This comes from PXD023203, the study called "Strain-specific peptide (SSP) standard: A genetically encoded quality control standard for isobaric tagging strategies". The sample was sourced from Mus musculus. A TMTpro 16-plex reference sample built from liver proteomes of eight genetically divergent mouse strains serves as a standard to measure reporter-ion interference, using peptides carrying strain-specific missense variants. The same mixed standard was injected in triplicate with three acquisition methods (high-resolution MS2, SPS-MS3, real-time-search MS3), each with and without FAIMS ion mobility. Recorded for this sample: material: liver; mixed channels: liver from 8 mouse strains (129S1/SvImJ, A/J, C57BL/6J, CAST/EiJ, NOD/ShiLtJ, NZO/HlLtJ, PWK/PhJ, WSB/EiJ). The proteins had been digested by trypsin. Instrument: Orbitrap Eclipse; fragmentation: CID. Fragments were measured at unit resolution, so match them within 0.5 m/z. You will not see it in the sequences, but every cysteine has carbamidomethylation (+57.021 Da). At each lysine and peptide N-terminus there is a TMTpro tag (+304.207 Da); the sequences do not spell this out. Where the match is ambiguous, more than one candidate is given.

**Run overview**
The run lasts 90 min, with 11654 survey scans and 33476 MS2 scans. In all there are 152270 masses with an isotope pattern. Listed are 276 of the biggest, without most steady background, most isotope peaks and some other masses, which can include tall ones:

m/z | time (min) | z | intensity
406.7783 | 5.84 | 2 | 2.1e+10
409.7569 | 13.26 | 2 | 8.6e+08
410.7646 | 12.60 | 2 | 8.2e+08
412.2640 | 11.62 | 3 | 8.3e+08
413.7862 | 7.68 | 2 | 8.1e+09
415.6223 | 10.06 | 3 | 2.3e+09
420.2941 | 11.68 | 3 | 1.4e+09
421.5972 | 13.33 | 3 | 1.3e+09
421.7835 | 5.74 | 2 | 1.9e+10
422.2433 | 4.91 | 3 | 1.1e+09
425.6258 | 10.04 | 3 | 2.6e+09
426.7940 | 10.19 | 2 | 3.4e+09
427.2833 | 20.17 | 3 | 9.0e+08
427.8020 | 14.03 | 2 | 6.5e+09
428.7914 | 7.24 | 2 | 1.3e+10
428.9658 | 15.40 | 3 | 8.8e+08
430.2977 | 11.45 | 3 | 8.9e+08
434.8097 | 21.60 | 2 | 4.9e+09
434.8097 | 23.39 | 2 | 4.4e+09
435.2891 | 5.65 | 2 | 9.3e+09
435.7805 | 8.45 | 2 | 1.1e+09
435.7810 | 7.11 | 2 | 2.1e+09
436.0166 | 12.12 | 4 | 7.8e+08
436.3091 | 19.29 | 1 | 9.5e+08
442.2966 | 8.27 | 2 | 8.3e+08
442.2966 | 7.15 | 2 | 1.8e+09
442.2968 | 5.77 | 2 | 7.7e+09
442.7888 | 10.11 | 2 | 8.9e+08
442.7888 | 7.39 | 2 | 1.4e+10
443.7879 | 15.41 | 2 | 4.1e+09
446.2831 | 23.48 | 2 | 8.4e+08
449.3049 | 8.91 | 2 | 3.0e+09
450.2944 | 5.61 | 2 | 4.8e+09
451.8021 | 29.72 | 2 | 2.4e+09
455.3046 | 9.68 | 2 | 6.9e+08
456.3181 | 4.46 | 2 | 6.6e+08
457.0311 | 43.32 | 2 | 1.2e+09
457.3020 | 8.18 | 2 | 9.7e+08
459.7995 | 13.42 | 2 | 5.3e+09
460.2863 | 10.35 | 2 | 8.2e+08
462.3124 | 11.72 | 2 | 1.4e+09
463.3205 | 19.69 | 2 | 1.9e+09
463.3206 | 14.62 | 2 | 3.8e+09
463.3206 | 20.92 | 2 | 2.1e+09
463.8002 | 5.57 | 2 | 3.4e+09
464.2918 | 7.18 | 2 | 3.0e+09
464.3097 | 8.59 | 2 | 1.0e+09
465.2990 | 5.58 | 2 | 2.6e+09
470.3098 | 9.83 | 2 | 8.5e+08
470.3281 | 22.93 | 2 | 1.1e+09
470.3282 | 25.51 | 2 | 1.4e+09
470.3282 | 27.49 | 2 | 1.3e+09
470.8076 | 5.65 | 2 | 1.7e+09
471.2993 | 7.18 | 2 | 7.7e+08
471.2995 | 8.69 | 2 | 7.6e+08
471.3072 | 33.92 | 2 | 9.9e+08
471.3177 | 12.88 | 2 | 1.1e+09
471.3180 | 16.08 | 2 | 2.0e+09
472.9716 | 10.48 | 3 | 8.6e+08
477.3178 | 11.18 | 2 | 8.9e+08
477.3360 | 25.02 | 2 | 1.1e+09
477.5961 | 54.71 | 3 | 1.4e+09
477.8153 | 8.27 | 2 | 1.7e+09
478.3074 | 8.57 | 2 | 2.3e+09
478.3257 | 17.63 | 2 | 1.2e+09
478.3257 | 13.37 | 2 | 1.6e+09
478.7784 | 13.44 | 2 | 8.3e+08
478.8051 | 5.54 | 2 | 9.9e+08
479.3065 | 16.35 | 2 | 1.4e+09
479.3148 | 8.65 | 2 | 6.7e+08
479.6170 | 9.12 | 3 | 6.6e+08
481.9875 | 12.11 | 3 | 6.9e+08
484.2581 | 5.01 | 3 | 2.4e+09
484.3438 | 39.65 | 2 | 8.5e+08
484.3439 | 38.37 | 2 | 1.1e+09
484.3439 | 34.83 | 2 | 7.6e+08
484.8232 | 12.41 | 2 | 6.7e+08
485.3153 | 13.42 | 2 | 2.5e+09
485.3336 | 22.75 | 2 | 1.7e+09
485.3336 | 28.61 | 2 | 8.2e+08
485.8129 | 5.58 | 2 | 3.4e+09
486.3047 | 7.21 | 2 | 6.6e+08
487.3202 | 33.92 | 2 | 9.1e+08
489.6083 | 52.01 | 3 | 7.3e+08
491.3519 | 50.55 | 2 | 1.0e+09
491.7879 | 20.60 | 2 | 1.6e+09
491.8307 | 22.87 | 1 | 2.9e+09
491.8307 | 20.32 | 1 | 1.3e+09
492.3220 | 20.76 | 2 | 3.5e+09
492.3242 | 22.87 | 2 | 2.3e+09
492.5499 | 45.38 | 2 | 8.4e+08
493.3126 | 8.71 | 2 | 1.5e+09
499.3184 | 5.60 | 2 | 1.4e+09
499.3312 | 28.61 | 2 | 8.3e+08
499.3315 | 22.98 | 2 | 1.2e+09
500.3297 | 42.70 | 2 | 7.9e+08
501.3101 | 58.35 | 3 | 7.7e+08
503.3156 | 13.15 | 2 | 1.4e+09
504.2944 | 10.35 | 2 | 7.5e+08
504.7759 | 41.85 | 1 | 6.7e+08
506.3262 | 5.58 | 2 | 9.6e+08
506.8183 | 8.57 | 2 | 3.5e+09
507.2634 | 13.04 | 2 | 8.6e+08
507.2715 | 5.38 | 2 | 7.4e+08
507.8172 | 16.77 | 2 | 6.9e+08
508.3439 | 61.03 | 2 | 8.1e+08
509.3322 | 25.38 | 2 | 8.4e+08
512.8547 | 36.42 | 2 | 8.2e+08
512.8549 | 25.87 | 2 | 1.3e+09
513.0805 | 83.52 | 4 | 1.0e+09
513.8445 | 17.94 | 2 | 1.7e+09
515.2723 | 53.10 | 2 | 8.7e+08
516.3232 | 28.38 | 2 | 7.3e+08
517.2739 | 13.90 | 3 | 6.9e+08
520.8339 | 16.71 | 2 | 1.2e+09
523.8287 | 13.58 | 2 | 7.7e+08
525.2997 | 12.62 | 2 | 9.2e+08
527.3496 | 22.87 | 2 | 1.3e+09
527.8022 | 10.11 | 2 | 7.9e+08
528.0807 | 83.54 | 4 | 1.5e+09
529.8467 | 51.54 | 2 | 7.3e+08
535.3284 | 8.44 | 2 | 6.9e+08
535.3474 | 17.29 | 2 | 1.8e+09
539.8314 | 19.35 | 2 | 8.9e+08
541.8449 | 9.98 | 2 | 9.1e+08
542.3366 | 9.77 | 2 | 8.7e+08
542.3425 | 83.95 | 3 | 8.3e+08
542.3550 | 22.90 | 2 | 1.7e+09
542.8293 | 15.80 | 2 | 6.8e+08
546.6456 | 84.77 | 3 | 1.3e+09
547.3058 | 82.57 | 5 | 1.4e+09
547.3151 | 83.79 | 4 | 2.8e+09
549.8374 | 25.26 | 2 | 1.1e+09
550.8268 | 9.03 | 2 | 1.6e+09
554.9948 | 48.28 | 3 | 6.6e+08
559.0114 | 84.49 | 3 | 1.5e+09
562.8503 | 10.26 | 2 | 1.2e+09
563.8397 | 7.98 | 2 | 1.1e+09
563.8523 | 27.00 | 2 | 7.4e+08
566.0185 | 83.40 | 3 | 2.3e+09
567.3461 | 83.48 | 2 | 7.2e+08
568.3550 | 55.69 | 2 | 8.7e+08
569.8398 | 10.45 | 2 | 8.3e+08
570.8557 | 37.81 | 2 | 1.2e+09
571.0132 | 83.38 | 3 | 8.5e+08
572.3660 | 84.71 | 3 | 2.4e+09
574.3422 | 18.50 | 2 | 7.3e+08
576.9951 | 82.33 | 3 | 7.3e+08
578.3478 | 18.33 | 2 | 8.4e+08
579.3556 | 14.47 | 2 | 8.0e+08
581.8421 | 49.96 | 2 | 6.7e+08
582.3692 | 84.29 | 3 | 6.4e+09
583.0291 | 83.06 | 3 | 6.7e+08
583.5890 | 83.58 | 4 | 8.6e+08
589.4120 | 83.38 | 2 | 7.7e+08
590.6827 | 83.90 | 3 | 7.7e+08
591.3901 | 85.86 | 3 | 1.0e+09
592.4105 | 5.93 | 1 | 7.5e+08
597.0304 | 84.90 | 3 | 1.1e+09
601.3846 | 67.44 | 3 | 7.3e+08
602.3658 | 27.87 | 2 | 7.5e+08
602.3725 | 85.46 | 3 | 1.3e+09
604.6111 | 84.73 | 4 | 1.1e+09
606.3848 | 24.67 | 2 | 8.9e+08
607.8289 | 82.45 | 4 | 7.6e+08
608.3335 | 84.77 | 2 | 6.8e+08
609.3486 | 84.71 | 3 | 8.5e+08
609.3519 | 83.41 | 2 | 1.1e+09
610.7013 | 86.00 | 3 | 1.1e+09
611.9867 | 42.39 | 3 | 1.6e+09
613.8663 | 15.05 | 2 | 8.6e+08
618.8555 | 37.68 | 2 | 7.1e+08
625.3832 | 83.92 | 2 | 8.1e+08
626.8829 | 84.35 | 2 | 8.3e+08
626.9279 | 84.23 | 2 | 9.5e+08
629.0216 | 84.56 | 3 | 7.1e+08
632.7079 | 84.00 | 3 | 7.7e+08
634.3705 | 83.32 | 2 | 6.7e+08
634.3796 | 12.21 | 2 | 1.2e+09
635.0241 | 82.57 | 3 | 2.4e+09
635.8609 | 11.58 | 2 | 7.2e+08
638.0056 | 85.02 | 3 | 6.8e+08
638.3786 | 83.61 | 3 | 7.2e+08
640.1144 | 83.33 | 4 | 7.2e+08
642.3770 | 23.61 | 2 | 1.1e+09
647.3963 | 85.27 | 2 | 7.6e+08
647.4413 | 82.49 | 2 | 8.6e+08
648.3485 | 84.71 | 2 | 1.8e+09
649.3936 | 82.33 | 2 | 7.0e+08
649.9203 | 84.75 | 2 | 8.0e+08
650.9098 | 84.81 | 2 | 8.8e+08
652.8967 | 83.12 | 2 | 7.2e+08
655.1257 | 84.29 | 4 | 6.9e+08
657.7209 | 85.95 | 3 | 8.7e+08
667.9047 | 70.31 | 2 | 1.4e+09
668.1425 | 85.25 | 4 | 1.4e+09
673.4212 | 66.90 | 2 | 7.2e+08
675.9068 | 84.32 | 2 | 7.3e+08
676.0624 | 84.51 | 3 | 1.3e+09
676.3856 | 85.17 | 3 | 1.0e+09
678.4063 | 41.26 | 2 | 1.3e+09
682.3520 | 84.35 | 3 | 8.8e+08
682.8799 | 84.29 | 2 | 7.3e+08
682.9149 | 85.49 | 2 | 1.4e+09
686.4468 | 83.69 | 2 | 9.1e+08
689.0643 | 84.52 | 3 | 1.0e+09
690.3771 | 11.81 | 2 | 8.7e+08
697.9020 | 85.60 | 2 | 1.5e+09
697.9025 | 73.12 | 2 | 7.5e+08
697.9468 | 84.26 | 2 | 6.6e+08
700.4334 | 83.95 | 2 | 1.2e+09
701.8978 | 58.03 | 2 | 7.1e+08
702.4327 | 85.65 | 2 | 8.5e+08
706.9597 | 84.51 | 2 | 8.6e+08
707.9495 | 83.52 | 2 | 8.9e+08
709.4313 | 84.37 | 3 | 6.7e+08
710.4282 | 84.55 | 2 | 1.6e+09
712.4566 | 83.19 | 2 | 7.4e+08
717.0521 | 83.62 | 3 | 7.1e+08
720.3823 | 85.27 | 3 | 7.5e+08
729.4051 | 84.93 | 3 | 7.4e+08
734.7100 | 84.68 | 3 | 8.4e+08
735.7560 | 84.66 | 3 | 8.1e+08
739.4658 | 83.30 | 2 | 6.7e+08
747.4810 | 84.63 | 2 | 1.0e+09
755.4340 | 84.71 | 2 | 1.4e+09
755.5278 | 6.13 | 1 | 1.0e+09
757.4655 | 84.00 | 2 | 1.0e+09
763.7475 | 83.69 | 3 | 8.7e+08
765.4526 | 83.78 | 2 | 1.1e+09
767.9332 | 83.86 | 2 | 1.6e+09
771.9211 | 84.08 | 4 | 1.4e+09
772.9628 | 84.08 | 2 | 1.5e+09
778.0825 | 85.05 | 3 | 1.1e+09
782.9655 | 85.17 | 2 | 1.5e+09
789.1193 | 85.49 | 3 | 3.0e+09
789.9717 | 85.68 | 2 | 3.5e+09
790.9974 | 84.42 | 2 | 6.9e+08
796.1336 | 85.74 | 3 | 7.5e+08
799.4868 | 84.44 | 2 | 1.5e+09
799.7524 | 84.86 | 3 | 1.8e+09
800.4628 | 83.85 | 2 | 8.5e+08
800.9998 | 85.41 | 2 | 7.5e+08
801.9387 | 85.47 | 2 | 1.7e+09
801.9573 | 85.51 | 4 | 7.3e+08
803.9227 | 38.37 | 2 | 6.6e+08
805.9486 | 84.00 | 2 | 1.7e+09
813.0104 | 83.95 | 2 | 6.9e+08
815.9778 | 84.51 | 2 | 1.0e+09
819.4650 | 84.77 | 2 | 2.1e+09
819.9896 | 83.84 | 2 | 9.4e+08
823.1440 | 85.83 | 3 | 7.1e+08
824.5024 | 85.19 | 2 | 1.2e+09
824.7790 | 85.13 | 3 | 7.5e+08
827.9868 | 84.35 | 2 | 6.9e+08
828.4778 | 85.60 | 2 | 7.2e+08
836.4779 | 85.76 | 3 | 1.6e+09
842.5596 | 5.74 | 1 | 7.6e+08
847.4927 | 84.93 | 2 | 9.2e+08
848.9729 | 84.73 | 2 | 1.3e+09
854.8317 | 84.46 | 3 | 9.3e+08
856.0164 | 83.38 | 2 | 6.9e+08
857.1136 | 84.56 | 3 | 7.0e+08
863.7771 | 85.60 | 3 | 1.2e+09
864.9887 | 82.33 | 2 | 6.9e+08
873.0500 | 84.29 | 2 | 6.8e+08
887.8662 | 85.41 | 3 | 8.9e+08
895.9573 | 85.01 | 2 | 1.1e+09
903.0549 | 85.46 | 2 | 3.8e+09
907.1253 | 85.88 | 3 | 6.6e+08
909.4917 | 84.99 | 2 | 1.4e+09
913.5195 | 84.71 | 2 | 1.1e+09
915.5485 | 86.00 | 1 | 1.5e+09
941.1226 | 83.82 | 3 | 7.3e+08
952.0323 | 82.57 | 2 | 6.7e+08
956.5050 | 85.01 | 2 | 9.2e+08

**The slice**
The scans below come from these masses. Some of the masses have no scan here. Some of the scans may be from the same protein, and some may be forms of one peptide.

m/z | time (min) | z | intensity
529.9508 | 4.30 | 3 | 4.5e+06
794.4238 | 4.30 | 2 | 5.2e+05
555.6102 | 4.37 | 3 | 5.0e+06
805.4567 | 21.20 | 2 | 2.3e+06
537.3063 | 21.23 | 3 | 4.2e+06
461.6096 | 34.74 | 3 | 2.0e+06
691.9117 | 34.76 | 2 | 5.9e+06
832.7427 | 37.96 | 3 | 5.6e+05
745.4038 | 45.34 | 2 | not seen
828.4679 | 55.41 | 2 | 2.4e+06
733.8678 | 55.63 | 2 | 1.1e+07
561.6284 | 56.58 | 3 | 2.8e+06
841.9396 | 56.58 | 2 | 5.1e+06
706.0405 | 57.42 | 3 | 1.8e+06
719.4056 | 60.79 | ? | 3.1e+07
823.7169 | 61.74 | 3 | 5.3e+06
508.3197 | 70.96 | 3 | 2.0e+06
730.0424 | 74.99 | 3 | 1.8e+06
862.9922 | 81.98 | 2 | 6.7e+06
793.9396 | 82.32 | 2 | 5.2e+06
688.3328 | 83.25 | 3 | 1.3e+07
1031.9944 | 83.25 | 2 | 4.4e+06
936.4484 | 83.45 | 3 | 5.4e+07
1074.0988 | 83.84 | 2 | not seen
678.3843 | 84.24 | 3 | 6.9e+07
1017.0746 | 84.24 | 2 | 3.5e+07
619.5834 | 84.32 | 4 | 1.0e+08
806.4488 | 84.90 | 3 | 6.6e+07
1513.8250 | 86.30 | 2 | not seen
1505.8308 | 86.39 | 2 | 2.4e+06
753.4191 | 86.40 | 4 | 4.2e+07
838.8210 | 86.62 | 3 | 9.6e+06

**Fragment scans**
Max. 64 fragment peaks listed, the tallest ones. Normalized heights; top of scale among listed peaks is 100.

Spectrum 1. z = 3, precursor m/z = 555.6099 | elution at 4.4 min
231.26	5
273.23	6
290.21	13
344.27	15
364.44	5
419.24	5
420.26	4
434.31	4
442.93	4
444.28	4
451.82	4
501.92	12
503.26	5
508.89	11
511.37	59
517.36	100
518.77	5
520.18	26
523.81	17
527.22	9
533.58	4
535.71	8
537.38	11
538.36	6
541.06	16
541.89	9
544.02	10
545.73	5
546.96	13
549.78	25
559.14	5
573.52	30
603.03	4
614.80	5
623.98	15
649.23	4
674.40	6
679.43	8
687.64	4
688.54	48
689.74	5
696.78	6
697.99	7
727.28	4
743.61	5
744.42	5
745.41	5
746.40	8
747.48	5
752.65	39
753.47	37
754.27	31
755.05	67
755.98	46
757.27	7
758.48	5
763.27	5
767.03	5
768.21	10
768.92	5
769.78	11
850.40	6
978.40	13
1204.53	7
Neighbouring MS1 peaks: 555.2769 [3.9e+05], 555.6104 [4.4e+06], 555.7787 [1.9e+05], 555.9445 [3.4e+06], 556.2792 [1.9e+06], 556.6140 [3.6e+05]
Call: RPEGASNETERD
Assignment confidence: confident
Protein: Peroxisomal membrane protein PEX14 (Pex14, Q9R0A0)
Peak identities:
- b11(3+), 511.37
- b10(2+), 688.54
- b8(2+), 573.52
- y4, 520.18
- p-H2O(3+), 549.78
- b9(2+), 623.98
- b3(2+), 344.27
- y9, 978.40
- y2, 290.21
- b7(2+), 508.89
- b10-H2O(2+), 679.43
- y11, 1204.53
- y7, 850.40
- y6, 763.27
- y3, 419.24
- y4-NH3, 503.26
- b1(2+), 231.26
- y5, 649.23
- y11(2+), 603.03
- b6(2+), 451.82

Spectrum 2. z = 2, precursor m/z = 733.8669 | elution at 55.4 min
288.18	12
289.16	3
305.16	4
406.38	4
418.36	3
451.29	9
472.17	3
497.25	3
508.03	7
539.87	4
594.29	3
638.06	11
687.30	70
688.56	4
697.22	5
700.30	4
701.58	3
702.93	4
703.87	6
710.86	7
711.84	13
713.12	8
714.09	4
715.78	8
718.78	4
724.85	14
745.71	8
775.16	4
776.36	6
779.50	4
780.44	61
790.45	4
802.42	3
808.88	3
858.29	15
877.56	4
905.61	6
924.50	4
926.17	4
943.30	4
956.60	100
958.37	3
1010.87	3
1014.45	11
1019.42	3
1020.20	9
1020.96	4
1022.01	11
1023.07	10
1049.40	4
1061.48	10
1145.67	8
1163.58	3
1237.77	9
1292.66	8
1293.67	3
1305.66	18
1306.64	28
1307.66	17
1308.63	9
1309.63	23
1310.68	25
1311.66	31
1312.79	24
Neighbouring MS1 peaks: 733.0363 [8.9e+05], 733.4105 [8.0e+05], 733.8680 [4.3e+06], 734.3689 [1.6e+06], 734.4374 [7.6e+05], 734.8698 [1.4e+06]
Call: TSTADYAMFR
Assignment confidence: confident
Protein: Fibrinogen gamma chain (Fgg, Q8VCM7)
Peak identities:
- y5, 687.30
- b5, 780.44
- p-H2O(2+), 724.85
- b7, 1014.45
- y9, 1061.48
- b8, 1145.67
- b9, 1292.66
- b1, 406.38
- y2-NH3, 305.16
- b3, 594.29
- y6, 802.42
- b9 isotope, 1293.67

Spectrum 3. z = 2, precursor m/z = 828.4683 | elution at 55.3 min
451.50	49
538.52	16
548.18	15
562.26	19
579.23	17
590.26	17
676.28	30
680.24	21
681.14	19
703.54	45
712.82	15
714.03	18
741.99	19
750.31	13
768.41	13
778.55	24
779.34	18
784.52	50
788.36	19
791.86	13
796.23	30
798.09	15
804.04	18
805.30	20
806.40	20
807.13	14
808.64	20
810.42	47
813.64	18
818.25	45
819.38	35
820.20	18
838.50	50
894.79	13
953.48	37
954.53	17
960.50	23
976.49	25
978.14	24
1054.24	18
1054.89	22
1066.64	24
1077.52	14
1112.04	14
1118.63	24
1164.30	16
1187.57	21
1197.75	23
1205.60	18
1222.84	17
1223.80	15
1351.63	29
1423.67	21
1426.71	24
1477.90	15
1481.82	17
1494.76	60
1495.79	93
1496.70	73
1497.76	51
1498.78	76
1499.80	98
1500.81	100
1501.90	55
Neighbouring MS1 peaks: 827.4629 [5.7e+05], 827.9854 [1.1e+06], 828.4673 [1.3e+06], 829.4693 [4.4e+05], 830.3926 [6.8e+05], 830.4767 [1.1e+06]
Call: PGMIDSATQK
Assignment confidence: confident
Protein: Fibrinogen gamma chain (Fgg, Q8VCM7)
Peak identities:
- y5, 838.50
- y1, 451.50
- b4, 703.54
- y6, 953.48
- b7, 976.49
- y7, 1066.64
- y8, 1197.75
- b9-H2O, 1187.57
- a3 or y2-NH3, 562.26
- b9, 1205.60
- y6 isotope, 954.53
- b3, 590.26
- b8, 1077.52

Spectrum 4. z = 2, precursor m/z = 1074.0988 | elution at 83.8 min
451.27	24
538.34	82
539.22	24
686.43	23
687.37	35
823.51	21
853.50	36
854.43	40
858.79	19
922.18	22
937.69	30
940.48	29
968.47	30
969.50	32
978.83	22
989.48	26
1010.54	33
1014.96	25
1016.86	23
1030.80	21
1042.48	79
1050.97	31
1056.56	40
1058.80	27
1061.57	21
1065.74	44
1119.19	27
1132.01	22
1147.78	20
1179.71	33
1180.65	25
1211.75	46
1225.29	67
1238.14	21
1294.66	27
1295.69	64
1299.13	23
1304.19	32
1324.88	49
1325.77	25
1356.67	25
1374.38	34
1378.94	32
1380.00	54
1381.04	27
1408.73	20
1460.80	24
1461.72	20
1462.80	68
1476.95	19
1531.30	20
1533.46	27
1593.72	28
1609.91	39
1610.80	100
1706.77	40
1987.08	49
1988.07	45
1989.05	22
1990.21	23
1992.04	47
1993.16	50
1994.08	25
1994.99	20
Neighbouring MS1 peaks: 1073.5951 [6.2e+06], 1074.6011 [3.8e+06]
Call: HLMHLELDISDSK picked at isotope +1
Assignment confidence: leaning
Protein: NADPH--cytochrome P450 reductase (Por, P37040), if the peptide is right
Peak identities:
- y2, 538.34
- y5, 853.50
- y6, 968.47
- y10, 1460.80
- y1, 451.27
- y2 isotope, 539.22
- b3, 686.43
- b4, 823.51
- y10 isotope, 1461.72

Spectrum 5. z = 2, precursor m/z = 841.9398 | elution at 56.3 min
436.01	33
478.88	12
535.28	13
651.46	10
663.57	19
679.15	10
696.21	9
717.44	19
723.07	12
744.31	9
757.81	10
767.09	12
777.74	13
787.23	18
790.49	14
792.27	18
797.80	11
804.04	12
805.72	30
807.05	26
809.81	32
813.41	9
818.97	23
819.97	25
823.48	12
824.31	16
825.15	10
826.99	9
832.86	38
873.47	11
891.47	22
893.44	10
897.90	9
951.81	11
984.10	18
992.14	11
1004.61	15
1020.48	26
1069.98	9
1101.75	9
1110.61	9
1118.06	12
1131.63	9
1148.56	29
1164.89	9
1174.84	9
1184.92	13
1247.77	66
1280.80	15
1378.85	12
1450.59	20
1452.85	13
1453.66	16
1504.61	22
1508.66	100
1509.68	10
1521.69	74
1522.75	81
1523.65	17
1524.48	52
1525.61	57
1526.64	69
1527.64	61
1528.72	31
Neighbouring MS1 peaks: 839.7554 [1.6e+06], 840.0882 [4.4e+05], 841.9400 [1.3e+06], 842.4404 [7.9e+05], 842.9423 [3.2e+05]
Call: MVQESSSGGLLDR
Assignment confidence: confident
Protein: Glutaminase liver isoform, mitochondrial (Gls2, Q571F8)
Peak identities:
- b12, 1508.66
- y12, 1247.77
- p-H2O(2+), 832.86
- b1, 436.01
- y11, 1148.56
- y10, 1020.48
- y9, 891.47
- b3, 663.57
- y7, 717.44
- b4, 792.27
- b10, 1280.80
- b2, 535.28
- y9-H2O, 873.47
- b12 isotope, 1509.68
- b8, 1110.61

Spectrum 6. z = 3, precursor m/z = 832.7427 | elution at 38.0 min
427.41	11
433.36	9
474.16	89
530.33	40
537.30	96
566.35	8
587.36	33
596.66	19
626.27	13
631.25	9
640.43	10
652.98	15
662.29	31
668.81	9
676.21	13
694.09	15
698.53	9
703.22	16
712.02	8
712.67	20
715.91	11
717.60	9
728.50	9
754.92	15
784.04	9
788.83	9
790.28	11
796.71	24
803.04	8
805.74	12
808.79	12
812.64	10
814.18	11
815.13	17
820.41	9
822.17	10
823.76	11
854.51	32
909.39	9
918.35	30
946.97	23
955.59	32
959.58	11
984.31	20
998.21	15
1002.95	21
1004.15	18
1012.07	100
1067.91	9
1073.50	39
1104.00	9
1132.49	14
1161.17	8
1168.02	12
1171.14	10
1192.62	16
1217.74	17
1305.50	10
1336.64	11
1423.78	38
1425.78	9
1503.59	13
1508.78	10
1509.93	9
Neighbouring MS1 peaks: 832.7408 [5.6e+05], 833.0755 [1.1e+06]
Call: GPAGPP(ox)GPP(ox)GASGSP(ox)GLQGMP(ox)GER
Assignment confidence: doubtful
Protein: Collagen alpha-1(III) chain (Col3a1, P08121), if the peptide is right
Peak identities:
- b20(2+), 1012.07
- y10(2+), 537.30
- y4, 474.16
- b3, 530.33
- y10, 1073.50
- b14, 1423.78
- b4, 587.36
- b7, 854.51
- y20(2+), 955.59
- y6, 662.29
- b18(2+), 918.35
- b20-H2O(2+), 1002.95
- b11, 1192.62
- y13(2+), 652.98
- y7, 790.28
- b13, 1336.64
- y17(2+), 822.17
- b12(2+), 640.43
- y23(2+), 1067.91
- b13(2+), 668.81

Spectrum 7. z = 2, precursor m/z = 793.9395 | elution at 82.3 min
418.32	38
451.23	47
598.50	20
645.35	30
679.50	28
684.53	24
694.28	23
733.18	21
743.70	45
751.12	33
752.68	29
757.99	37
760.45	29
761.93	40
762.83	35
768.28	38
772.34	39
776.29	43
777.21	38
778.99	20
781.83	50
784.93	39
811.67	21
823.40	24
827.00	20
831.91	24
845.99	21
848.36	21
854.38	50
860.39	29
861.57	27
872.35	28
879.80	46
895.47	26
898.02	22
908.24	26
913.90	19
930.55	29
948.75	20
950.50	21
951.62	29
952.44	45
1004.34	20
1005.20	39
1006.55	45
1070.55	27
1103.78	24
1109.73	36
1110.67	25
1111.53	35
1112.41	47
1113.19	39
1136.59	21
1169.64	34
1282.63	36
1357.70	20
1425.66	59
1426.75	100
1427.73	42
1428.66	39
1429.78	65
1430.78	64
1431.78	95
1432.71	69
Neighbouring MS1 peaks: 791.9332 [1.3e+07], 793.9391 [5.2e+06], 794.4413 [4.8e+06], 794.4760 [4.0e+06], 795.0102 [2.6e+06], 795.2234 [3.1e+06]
Call: ASDGCLEVK
Assignment confidence: tentative
Protein: Solute carrier family 15 member 1 (Slc15a1, Q9JIP7), if the peptide is right
Peak identities:
- y1, 451.23
- y5, 952.44
- p-H2O(2+), 784.93
- y3, 679.50
- b6, 908.24
- b8, 1136.59

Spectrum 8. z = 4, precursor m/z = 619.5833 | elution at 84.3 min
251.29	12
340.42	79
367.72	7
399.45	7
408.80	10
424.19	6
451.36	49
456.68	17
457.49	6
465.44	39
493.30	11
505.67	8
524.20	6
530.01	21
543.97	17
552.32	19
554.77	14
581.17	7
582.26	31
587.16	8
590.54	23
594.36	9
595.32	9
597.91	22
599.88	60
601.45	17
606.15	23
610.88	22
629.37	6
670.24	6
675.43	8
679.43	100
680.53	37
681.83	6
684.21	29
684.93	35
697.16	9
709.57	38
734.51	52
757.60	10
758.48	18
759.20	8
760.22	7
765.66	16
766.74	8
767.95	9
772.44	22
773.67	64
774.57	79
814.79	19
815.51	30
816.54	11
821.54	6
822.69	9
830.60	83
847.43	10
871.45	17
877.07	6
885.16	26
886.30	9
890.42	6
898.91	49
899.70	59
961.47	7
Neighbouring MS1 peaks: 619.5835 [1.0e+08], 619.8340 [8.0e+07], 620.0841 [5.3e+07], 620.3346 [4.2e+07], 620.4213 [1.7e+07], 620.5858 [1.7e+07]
Call: MGLQINFHGDELHPMK
Assignment confidence: confident
Protein: Probable imidazolonepropionase (Amdhd1, Q9DBA8)
Peak identities:
- y3, 679.43
- b12(2+), 830.60
- y3(2+), 340.42
- b11(2+), 773.67
- b13(3+), 599.88
- b4, 734.51
- y1, 451.36
- b13(2+), 898.91
- a2 or y5(2+), 465.44
- b10(2+), 709.57
- y3 isotope, 680.53
- y2, 582.26
- y6(2+), 530.01
- y11(2+), 814.79
- y11(3+), 543.97
- y12(2+), 871.45
- b2, 493.30
- b5, 847.43
- y4(2+), 408.80
- y10(3+), 505.67
- b6, 961.47
- b12-H2O(2+), 821.54

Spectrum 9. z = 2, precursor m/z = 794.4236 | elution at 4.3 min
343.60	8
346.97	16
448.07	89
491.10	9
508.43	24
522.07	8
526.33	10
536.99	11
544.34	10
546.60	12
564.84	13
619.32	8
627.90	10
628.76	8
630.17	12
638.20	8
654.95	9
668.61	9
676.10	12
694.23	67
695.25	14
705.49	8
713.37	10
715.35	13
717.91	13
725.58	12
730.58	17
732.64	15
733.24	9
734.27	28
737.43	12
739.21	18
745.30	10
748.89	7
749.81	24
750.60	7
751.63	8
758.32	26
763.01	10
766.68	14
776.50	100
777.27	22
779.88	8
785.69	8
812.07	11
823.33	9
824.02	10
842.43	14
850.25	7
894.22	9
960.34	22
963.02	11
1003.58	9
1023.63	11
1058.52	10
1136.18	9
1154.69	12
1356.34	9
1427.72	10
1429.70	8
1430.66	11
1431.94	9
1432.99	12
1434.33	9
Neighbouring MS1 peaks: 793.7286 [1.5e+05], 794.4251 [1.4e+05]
Call: EGHHEEGGK
Assignment confidence: confident
Protein: High mobility group nucleosome-binding domain-containing protein 5 (Hmgn5, Q9JL35)
Peak identities:
- b5(2+), 448.07
- y4, 694.23
- y2, 508.43
- y6, 960.34
- y4 isotope, 695.25
- y8, 1154.69
- b6, 1023.63
- b5, 894.22
- b2, 491.10
- y5, 823.33

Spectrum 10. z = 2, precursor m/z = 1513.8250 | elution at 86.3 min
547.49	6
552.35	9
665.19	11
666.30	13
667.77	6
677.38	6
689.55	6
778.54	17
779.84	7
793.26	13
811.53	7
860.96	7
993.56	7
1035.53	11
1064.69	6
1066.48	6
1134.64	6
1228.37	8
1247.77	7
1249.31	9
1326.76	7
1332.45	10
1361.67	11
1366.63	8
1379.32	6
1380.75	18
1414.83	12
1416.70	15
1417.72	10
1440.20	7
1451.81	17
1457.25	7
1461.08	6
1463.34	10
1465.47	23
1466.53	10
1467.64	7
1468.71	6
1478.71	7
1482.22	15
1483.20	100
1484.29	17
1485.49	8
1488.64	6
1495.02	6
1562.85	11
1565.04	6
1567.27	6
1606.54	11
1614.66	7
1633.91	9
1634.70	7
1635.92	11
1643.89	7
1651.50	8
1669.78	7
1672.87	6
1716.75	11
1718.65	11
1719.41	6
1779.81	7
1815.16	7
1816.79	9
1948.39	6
Call: QLMDNEVLM(ox)AFTSYATIILTK
Assignment confidence: fairly confident
Protein: Microsomal glutathione S-transferase 1 (Mgst1, Q91VS7)
Peak identities:
- y4, 778.54
- y10, 1414.83
- b6, 1035.53
- y2, 552.35
- a9, 1366.63
- b8, 1247.77
- b3, 677.38
- b7, 1134.64

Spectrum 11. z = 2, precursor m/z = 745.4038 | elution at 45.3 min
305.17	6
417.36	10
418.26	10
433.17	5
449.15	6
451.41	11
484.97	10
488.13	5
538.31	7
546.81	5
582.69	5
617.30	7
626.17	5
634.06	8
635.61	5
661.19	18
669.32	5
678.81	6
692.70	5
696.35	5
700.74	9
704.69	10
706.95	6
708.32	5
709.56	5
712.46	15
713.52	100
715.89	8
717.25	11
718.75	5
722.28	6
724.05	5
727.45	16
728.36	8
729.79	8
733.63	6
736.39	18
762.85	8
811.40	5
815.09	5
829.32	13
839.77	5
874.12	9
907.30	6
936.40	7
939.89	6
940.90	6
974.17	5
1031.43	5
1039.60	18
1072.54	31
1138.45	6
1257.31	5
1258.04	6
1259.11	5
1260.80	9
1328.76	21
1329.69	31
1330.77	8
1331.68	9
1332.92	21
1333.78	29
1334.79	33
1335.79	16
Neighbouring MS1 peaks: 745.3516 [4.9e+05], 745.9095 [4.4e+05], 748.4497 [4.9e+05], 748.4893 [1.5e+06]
Call: LQDCMSK
Assignment confidence: fairly confident
Protein: Glutaminase liver isoform, mitochondrial (Gls2, Q571F8)
Peak identities:
- y6, 1072.54
- b6, 1039.60
- p-H2O(2+), 736.39
- b3, 661.19
- y4, 829.32
- y1, 451.41
- y2, 538.31
- y4-H2O, 811.40
- y3, 669.32

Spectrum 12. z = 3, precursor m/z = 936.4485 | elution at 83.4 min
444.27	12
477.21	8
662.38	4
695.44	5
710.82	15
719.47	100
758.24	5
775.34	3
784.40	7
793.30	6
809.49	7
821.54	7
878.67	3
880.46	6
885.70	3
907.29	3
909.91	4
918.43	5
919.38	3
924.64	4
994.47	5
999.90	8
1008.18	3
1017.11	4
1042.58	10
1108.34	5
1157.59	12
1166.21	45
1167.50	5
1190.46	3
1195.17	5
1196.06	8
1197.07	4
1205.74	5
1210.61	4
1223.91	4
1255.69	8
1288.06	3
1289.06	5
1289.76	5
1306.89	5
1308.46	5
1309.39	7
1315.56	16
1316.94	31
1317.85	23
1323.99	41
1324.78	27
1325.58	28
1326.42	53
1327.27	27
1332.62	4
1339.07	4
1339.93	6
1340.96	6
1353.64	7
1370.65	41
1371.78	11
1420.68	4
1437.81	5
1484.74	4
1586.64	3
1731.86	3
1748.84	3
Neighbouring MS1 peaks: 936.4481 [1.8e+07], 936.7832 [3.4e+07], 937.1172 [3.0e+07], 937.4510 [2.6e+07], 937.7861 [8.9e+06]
Call: GDFANANNFDNTYGQVSEDLRR
Assignment confidence: confident
Protein: Fibrinogen alpha chain (Fga, E9PV24)
Peak identities:
- y12(2+), 719.47
- y20(2+), 1166.21
- b10, 1370.65
- y11, 1323.99
- b21(2+), 1316.94
- y12-H2O(2+) or y12-NH3(2+), 710.82
- y3, 444.27
- b10 isotope, 1371.78
- y9-NH3, 1042.58
- y17(2+), 999.90
- b2, 477.21
- b9, 1255.69
- b12-H2O(2+), 784.40
- b5, 809.49
- b10-NH3, 1353.64
- b6, 880.46
- b4, 695.44
- b7, 994.47
- y12, 1437.81
- b11, 1484.74
- b16(2+), 1017.11
- y11(2+), 662.38
- y21(2+), 1223.91
- b13, 1748.84
- b16-H2O(2+), 1008.18
- y6, 775.34

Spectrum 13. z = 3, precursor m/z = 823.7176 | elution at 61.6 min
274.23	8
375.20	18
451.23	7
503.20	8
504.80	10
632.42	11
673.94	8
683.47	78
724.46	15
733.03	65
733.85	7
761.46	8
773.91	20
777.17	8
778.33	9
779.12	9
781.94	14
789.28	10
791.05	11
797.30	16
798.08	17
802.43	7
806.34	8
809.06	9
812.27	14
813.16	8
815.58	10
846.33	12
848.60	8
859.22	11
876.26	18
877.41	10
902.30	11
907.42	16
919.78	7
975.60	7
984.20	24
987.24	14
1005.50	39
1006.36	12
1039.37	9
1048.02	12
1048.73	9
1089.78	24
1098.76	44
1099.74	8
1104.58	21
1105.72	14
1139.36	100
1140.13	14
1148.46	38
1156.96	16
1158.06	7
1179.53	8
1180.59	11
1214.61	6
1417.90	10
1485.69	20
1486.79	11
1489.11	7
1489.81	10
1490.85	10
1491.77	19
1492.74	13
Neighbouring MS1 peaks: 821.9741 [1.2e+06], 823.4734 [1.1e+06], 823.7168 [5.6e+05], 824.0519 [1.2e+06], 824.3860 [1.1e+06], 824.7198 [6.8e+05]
Call: TEQDETGNWVEDEEQTVR
Assignment confidence: confident
Protein: Dihydropyrimidine dehydrogenase [NADP(+)] (Dpyd, Q8CHR6)
Peak identities:
- b17-H2O(2+), 1139.36
- b9(2+), 683.47
- b10(2+), 733.03
- b16(2+), 1098.76
- y8, 1005.50
- b17(2+), 1148.46
- b14(2+), 984.20
- y9, 1104.58
- y3, 375.20
- y7, 876.26
- b11(2+), 797.30
- b5, 907.42
- y13(2+), 781.94
- y9 isotope, 1105.72
- y8 isotope, 1006.36
- b15(2+), 1048.02
- y5, 632.42
- y7 isotope, 877.41
- b4, 778.33
- y6, 761.46
- b8, 1179.53
- y2, 274.23
- b13(2+), 919.78

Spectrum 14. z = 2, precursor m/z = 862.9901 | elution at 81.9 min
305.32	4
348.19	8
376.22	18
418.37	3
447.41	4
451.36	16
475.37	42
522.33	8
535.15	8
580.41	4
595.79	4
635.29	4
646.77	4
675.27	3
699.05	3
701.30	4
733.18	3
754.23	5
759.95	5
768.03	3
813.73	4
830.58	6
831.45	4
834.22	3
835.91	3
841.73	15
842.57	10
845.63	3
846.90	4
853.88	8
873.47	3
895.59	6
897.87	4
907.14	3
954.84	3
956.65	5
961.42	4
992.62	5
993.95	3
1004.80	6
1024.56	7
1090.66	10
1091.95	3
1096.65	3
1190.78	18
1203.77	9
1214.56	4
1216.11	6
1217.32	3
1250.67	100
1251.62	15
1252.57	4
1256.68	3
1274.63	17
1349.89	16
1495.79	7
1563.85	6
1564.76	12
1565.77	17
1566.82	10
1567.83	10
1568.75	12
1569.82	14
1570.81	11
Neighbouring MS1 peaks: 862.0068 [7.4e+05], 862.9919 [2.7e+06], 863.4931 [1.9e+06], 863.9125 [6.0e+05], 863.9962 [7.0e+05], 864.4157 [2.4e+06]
Call: AVPEEMELAK
Assignment confidence: confident
Protein: Dihydropyrimidine dehydrogenase [NADP(+)] (Dpyd, Q8CHR6)
Peak identities:
- y8, 1250.67
- b2, 475.37
- b1, 376.22
- b9, 1274.63
- y9, 1349.89
- y1, 451.36
- y8 isotope, 1251.62
- b7, 1090.66
- b8, 1203.77
- y2, 522.33
- a1, 348.19
- y6, 1024.56
- b5, 830.58
- y5, 895.59
- y3, 635.29
- a2, 447.41
- b6, 961.42
- b4, 701.30
- b9-H2O, 1256.68

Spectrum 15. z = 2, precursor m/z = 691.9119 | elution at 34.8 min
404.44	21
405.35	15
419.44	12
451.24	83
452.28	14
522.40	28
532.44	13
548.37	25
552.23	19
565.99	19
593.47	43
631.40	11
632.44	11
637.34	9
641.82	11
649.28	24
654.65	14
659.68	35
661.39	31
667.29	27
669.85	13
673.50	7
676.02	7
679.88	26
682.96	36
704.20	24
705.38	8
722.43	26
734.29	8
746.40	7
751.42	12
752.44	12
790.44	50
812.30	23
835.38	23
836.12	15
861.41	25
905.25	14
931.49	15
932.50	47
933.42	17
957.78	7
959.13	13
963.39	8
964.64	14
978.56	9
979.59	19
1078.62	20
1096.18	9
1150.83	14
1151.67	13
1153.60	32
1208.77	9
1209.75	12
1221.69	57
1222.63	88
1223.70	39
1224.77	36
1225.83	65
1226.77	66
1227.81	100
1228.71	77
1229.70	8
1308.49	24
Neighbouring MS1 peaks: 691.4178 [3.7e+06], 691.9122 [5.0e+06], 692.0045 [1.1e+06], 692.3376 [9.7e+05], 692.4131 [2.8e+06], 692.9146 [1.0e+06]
Call: NELEAAK
Assignment confidence: confident
Protein: Solute carrier family 22, member 30 (Slc22a30, Q96LX3)
Peak identities:
- y1, 451.24
- b4, 790.44
- b6, 932.50
- y3, 593.47
- p-H2O(2+), 682.96
- b3, 661.39
- y2, 522.40
- y4, 722.43
- b2, 548.37
- b5, 861.41
- y5, 835.38
- b6 isotope, 933.42
- y1 isotope, 452.28
- y6, 964.64

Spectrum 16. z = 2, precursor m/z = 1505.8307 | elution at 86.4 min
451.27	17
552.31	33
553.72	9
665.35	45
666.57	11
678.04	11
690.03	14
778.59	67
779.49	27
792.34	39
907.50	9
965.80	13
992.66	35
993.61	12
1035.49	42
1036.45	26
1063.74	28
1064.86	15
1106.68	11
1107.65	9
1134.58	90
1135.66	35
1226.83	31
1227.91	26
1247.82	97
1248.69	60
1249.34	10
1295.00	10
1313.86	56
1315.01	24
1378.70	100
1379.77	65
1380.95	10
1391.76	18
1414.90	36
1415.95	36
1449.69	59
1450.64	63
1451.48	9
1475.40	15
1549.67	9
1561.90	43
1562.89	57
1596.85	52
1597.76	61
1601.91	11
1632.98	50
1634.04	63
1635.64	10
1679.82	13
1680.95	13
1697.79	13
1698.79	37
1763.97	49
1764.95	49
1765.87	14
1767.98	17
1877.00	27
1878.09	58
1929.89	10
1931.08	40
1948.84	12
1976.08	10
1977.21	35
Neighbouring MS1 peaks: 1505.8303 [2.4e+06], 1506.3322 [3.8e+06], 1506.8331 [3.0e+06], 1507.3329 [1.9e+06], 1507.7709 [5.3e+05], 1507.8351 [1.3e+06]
Compared with scan 10, the neutral mass is about 15.99 Da lighter. Recurring here: scan 10's b6, b7, b8, y2, y4 and y10.
Call: QLMDNEVLMAFTSYATIILTK
Assignment confidence: confident
Protein: Microsomal glutathione S-transferase 1 (Mgst1, Q91VS7)
Peak identities:
- b9, 1378.70
- b8, 1247.82
- b7, 1134.58
- y4, 778.59
- b9 isotope, 1379.77
- b10 isotope, 1450.64
- y12 isotope, 1634.04
- b11 isotope, 1597.76
- b8 isotope, 1248.69
- b10, 1449.69
- y9, 1313.86
- b11, 1596.85
- y12, 1632.98
- y13 isotope, 1764.95
- y13, 1763.97
- y3, 665.35
- y11, 1561.90
- b6, 1035.49
- b4, 792.34
- y10, 1414.90
- y10 isotope, 1415.95
- y6, 992.66
- b7 isotope, 1135.66
- y2, 552.31
- y8, 1226.83
- y7, 1063.74
- y4 isotope, 779.49
- y14, 1877.00
- b6 isotope, 1036.45
- y8 isotope, 1227.91
- y9 isotope, 1315.01
- y1, 451.27
- y7 isotope, 1064.86
- b12-H2O, 1679.82
- b12-H2O isotope, 1680.95
- b12, 1697.79
- y6 isotope, 993.61
- a7, 1106.68
- b14-H2O, 1929.89
- y15, 1976.08

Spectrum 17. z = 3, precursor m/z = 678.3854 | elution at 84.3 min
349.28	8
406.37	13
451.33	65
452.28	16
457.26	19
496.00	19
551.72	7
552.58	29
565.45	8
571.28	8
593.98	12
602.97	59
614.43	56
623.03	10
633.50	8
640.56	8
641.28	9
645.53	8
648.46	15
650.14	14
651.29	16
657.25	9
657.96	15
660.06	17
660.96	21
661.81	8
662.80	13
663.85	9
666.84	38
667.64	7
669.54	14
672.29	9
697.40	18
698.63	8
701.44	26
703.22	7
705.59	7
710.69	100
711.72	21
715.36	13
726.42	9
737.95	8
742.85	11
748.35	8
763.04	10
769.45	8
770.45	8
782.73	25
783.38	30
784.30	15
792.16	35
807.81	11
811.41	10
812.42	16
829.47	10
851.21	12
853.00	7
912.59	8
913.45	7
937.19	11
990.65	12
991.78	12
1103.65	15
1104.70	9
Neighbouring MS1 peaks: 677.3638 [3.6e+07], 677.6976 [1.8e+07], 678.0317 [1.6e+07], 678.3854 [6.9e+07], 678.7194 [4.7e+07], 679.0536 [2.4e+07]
Call: IQDSLEITNTYK
Assignment confidence: confident
Protein: Long-chain fatty acid transport protein 5 (Slc27a5, Q4LDG0)
Peak identities:
- b10(2+), 710.69
- y1, 451.33
- b8(2+), 602.97
- y2, 614.43
- b11(2+), 792.16
- b7(2+), 552.58
- b6(2+), 496.00
- y3-H2O, 697.40
- b9(2+), 660.06
- y1 isotope, 452.28
- y4-NH3, 812.42
- b7, 1103.65
- y3, 715.36
- b6, 990.65
- b8-H2O(2+), 593.98
- y4-H2O, 811.41
- y4, 829.47
- b7 isotope, 1104.70
- b4, 748.35
- y5-H2O, 912.59
- a3, 633.50

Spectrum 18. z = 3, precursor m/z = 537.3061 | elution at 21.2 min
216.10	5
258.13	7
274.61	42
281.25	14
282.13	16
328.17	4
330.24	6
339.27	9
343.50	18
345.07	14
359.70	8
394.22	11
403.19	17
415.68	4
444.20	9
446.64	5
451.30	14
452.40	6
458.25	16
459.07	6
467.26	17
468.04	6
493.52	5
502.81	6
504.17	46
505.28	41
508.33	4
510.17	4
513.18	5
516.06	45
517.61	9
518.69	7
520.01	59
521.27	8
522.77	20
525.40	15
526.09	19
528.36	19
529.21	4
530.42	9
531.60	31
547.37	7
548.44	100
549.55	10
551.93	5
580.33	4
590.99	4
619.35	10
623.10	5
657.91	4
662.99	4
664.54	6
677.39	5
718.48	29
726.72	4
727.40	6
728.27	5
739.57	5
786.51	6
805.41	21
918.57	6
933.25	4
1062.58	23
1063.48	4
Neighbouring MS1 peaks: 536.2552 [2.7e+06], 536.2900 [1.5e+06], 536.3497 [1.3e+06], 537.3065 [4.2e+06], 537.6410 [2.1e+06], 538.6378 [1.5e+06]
Call: AAGDVSQEPK
Assignment confidence: confident
Protein: High mobility group nucleosome-binding domain-containing protein 5 (Hmgn5, Q9JL35)
Peak identities:
- y2, 548.44
- b3, 504.17
- y2(2+), 274.61
- b5, 718.48
- b8, 1062.58
- y4 or b6, 805.41
- b8-H2O(2+), 522.77
- b7(2+), 467.26
- b6(2+) or y4(2+), 403.19
- b7-H2O(2+), 458.25
- y1, 451.30
- y2 isotope, 549.55
- b4, 619.35
- y3(2+), 339.27
- y2-H2O, 530.42
- b5(2+), 359.70
- y3, 677.39
- b8 isotope, 1063.48
- b9(2+), 580.33

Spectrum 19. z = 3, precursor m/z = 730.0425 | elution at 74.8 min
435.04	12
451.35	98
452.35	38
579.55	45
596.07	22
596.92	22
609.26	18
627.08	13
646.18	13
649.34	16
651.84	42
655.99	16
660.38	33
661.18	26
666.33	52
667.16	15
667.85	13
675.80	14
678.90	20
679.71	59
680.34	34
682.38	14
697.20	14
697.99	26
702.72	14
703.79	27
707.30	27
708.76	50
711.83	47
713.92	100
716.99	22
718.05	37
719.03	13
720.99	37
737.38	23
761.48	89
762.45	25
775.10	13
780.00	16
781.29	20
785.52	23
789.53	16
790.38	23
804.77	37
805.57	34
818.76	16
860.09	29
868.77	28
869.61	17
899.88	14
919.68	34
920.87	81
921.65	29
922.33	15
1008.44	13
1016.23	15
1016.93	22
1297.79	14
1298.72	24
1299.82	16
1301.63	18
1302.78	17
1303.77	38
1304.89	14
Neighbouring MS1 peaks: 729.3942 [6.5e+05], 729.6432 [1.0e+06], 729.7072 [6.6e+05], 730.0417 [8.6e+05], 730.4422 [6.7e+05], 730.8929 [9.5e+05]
Call: FSVM(ox)YNEQMASQK picked at isotope +1
Assignment confidence: fairly confident
Protein: UbiE1 (Tmt1a, Q1XG79)
Peak identities:
- y1, 451.35
- b10(2+), 761.48
- y3, 666.33
- y2, 579.55
- b11(2+), 804.77
- b8(2+), 660.38
- y4, 737.38
- b4, 785.52
- b9-H2O(2+), 716.99
- b8-H2O, 1301.63
- b8-H2O isotope, 1302.78
- y3 isotope, 667.16
- y5(2+), 435.04

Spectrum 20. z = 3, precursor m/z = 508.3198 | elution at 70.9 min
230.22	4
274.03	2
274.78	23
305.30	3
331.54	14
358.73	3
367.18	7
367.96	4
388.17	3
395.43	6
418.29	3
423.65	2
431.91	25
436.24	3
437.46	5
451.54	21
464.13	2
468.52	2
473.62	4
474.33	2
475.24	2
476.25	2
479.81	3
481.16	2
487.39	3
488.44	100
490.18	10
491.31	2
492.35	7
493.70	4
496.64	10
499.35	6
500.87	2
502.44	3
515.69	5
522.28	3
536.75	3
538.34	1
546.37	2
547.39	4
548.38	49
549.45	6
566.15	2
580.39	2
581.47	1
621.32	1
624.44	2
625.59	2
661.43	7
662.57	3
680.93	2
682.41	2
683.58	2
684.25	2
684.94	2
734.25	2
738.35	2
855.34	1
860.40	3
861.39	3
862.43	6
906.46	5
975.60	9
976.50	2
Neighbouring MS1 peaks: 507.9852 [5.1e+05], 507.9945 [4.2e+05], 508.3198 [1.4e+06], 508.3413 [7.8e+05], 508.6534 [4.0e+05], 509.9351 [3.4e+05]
Call: TQSLQLPK
Assignment confidence: fairly confident
Protein: Threonine synthase-like 2 (Thnsl2, Q80W22)
Peak identities:
- b6(2+), 488.44
- y2, 548.38
- b5(2+), 431.91
- y2(2+), 274.78
- y5(2+) or y1, 451.54
- y3(2+), 331.54
- b6, 975.60
- y3, 661.43
- y4(2+), 395.43
- y2 isotope, 549.45
- b5, 862.43
- y3 isotope, 662.57
- b4-H2O(2+), 358.73
- b6 isotope, 976.50

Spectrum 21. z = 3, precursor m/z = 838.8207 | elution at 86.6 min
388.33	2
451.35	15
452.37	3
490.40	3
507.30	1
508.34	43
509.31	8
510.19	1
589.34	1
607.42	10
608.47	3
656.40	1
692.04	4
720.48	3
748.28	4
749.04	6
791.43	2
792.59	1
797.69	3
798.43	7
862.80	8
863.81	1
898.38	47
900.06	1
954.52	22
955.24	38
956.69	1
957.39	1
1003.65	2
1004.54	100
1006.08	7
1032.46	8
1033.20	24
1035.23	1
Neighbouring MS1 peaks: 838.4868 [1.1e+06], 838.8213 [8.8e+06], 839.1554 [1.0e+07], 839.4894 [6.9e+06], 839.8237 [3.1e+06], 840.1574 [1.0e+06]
Call: GPGTSFEFALAIVEALVGK
Assignment confidence: fairly confident
Protein: Parkinson disease protein 7 homolog (Park7, Q99LX0)
Peak identities:
- b17(2+), 1004.54
- b15(2+), 898.38
- y2, 508.34
- b16(2+), 954.52
- y1, 451.35
- y3, 607.42
- b14(2+), 862.80
- y2 isotope, 509.31
- b18(2+), 1032.46
- b13(2+), 798.43
- b11(2+), 692.04
- b12(2+), 748.28
- y4, 720.48
- y3 isotope, 608.47
- y1 isotope, 452.37
- y2-H2O, 490.40

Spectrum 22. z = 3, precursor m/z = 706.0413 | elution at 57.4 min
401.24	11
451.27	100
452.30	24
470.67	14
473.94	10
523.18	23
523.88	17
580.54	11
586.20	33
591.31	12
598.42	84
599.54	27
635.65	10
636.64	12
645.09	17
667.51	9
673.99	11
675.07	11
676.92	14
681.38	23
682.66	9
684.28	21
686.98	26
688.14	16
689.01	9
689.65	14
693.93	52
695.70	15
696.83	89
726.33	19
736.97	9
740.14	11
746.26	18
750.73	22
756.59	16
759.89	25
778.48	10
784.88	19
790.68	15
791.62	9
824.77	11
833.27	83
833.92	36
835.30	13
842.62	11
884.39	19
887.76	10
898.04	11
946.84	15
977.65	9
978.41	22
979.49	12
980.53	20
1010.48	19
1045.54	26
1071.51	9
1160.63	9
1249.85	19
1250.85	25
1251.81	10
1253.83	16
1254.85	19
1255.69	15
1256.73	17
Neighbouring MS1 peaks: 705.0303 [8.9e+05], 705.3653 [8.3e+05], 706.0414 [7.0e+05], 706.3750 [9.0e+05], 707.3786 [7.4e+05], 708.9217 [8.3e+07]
Call: TEQGPQ(deam)VDETQFK
Assignment confidence: tentative
Next best: TEQ(deam)GPQVDETQFK, tentative
Same sequence; the site is what is uncertain.
Protein: Aldehyde dehydrogenase, mitochondrial (Aldh2, P47738)
Peak identities (first sequence):
- y1, 451.27
- y2, 598.42
- b12(2+), 833.27
- y7(2+), 586.20
- y2 isotope, 599.54
- b10-H2O(2+), 686.98
- b7, 1045.54
- b11(2+), 759.89
- y1 isotope, 452.30
- b7(2+), 523.18
- y3, 726.33
- b6(2+), 473.94
- b8, 1160.63
- y6, 1071.51

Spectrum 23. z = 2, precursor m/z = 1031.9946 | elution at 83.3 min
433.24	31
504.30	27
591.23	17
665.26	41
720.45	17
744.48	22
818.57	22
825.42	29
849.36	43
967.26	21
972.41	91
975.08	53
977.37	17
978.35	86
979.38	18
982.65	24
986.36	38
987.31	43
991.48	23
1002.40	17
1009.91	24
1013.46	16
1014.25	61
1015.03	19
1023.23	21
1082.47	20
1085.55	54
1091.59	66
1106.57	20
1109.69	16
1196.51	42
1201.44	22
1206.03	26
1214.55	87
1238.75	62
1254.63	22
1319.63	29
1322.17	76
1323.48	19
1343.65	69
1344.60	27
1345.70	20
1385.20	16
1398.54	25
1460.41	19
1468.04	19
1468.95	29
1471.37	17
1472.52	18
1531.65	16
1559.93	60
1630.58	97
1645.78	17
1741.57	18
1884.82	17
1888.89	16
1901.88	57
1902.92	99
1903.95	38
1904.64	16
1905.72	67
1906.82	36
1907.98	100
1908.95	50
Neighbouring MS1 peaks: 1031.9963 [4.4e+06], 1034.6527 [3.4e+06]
Call: QASEEELFCSFQQR
Assignment confidence: confident
Protein: Probable imidazolonepropionase (Amdhd1, Q9DBA8)
Peak identities:
- y13, 1630.58
- y7, 972.41
- y9, 1214.55
- b6, 978.35
- y10, 1343.65
- b7, 1091.59
- b8, 1238.75
- y12, 1559.93
- y8, 1085.55
- b5, 849.36
- y5, 665.26
- b1, 433.24
- y6, 825.42
- b2, 504.30
- y10 isotope, 1344.60
- b9, 1398.54
- p-H2O(2+), 1023.23
- y11, 1472.52
- b6 isotope, 979.38
- b4, 720.45
- b3, 591.23
- b13, 1888.89

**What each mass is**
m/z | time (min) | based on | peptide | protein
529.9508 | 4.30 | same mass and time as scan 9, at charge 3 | EGHHEEGGK | Hmgn5
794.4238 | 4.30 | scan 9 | EGHHEEGGK | Hmgn5
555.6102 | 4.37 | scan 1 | RPEGASNETERD | Pex14
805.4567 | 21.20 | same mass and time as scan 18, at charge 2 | AAGDVSQEPK | Hmgn5
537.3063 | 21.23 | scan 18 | AAGDVSQEPK | Hmgn5
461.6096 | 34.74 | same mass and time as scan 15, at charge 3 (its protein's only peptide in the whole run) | NELEAAK | Slc22a30 (rests on one peptide)
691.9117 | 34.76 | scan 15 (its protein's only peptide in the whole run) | NELEAAK | Slc22a30 (rests on one peptide)
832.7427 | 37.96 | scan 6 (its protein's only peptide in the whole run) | GPAGPP(ox)GPP(ox)GASGSP(ox)GLQGMP(ox)GER (only a guess) | Col3a1, if the peptide is right (rests on one peptide)
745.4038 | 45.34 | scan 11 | LQDCMSK | Gls2
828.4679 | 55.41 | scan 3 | PGMIDSATQK | Fgg
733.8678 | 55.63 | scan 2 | TSTADYAMFR | Fgg
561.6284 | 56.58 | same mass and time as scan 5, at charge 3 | MVQESSSGGLLDR | Gls2
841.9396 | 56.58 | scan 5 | MVQESSSGGLLDR | Gls2
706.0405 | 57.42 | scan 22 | TEQGPQ(deam)VDETQFK (site uncertain) | Aldh2
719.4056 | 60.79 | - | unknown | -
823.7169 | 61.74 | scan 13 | TEQDETGNWVEDEEQTVR | Dpyd
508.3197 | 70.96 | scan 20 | TQSLQLPK | Thnsl2
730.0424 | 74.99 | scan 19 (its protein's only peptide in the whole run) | FSVM(ox)YNEQMASQK picked at isotope +1 | Tmt1a (rests on one peptide)
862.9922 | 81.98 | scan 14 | AVPEEMELAK | Dpyd
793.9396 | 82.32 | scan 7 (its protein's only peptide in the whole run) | ASDGCLEVK (only a guess) | Slc15a1, if the peptide is right (rests on one peptide)
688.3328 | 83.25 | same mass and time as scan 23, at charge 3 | QASEEELFCSFQQR | Amdhd1
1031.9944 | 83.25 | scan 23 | QASEEELFCSFQQR | Amdhd1
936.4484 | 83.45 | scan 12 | GDFANANNFDNTYGQVSEDLRR | Fga
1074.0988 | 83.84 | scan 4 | HLMHLELDISDSK picked at isotope +1 (uncertain) | Por, if the peptide is right
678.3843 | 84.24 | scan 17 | IQDSLEITNTYK | Slc27a5
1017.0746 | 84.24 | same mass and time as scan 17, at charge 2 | IQDSLEITNTYK | Slc27a5
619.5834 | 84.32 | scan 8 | MGLQINFHGDELHPMK | Amdhd1
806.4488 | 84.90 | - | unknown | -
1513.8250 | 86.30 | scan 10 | QLMDNEVLM(ox)AFTSYATIILTK | Mgst1
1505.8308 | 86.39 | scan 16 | QLMDNEVLMAFTSYATIILTK | Mgst1
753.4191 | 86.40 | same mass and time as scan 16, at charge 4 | QLMDNEVLMAFTSYATIILTK | Mgst1
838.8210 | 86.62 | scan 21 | GPGTSFEFALAIVEALVGK | Park7

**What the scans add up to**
- Scans 2 and 3: 2 peptides of Fibrinogen gamma chain (Fgg, Q8VCM7). These scans cover residues 101-110 and 282-291 of its 436 residues.
- Scans 5 and 11: 2 peptides of Glutaminase liver isoform, mitochondrial (Gls2, Q571F8). These scans cover residues 108-114 and 118-130 of its 602 residues.
- Scans 8 and 23: 2 peptides of Probable imidazolonepropionase (Amdhd1, Q9DBA8). These scans cover residues 128-141 and 253-268 of its 426 residues.
- Scans 9 and 18: 2 peptides of High mobility group nucleosome-binding domain-containing protein 5 (Hmgn5, Q9JL35). These scans cover residues 6-15 and 336-344 of its 406 residues.
- Scans 13 and 14: 2 peptides of Dihydropyrimidine dehydrogenase [NADP(+)] (Dpyd, Q8CHR6). These scans cover residues 372-381 and 411-428 of its 1025 residues.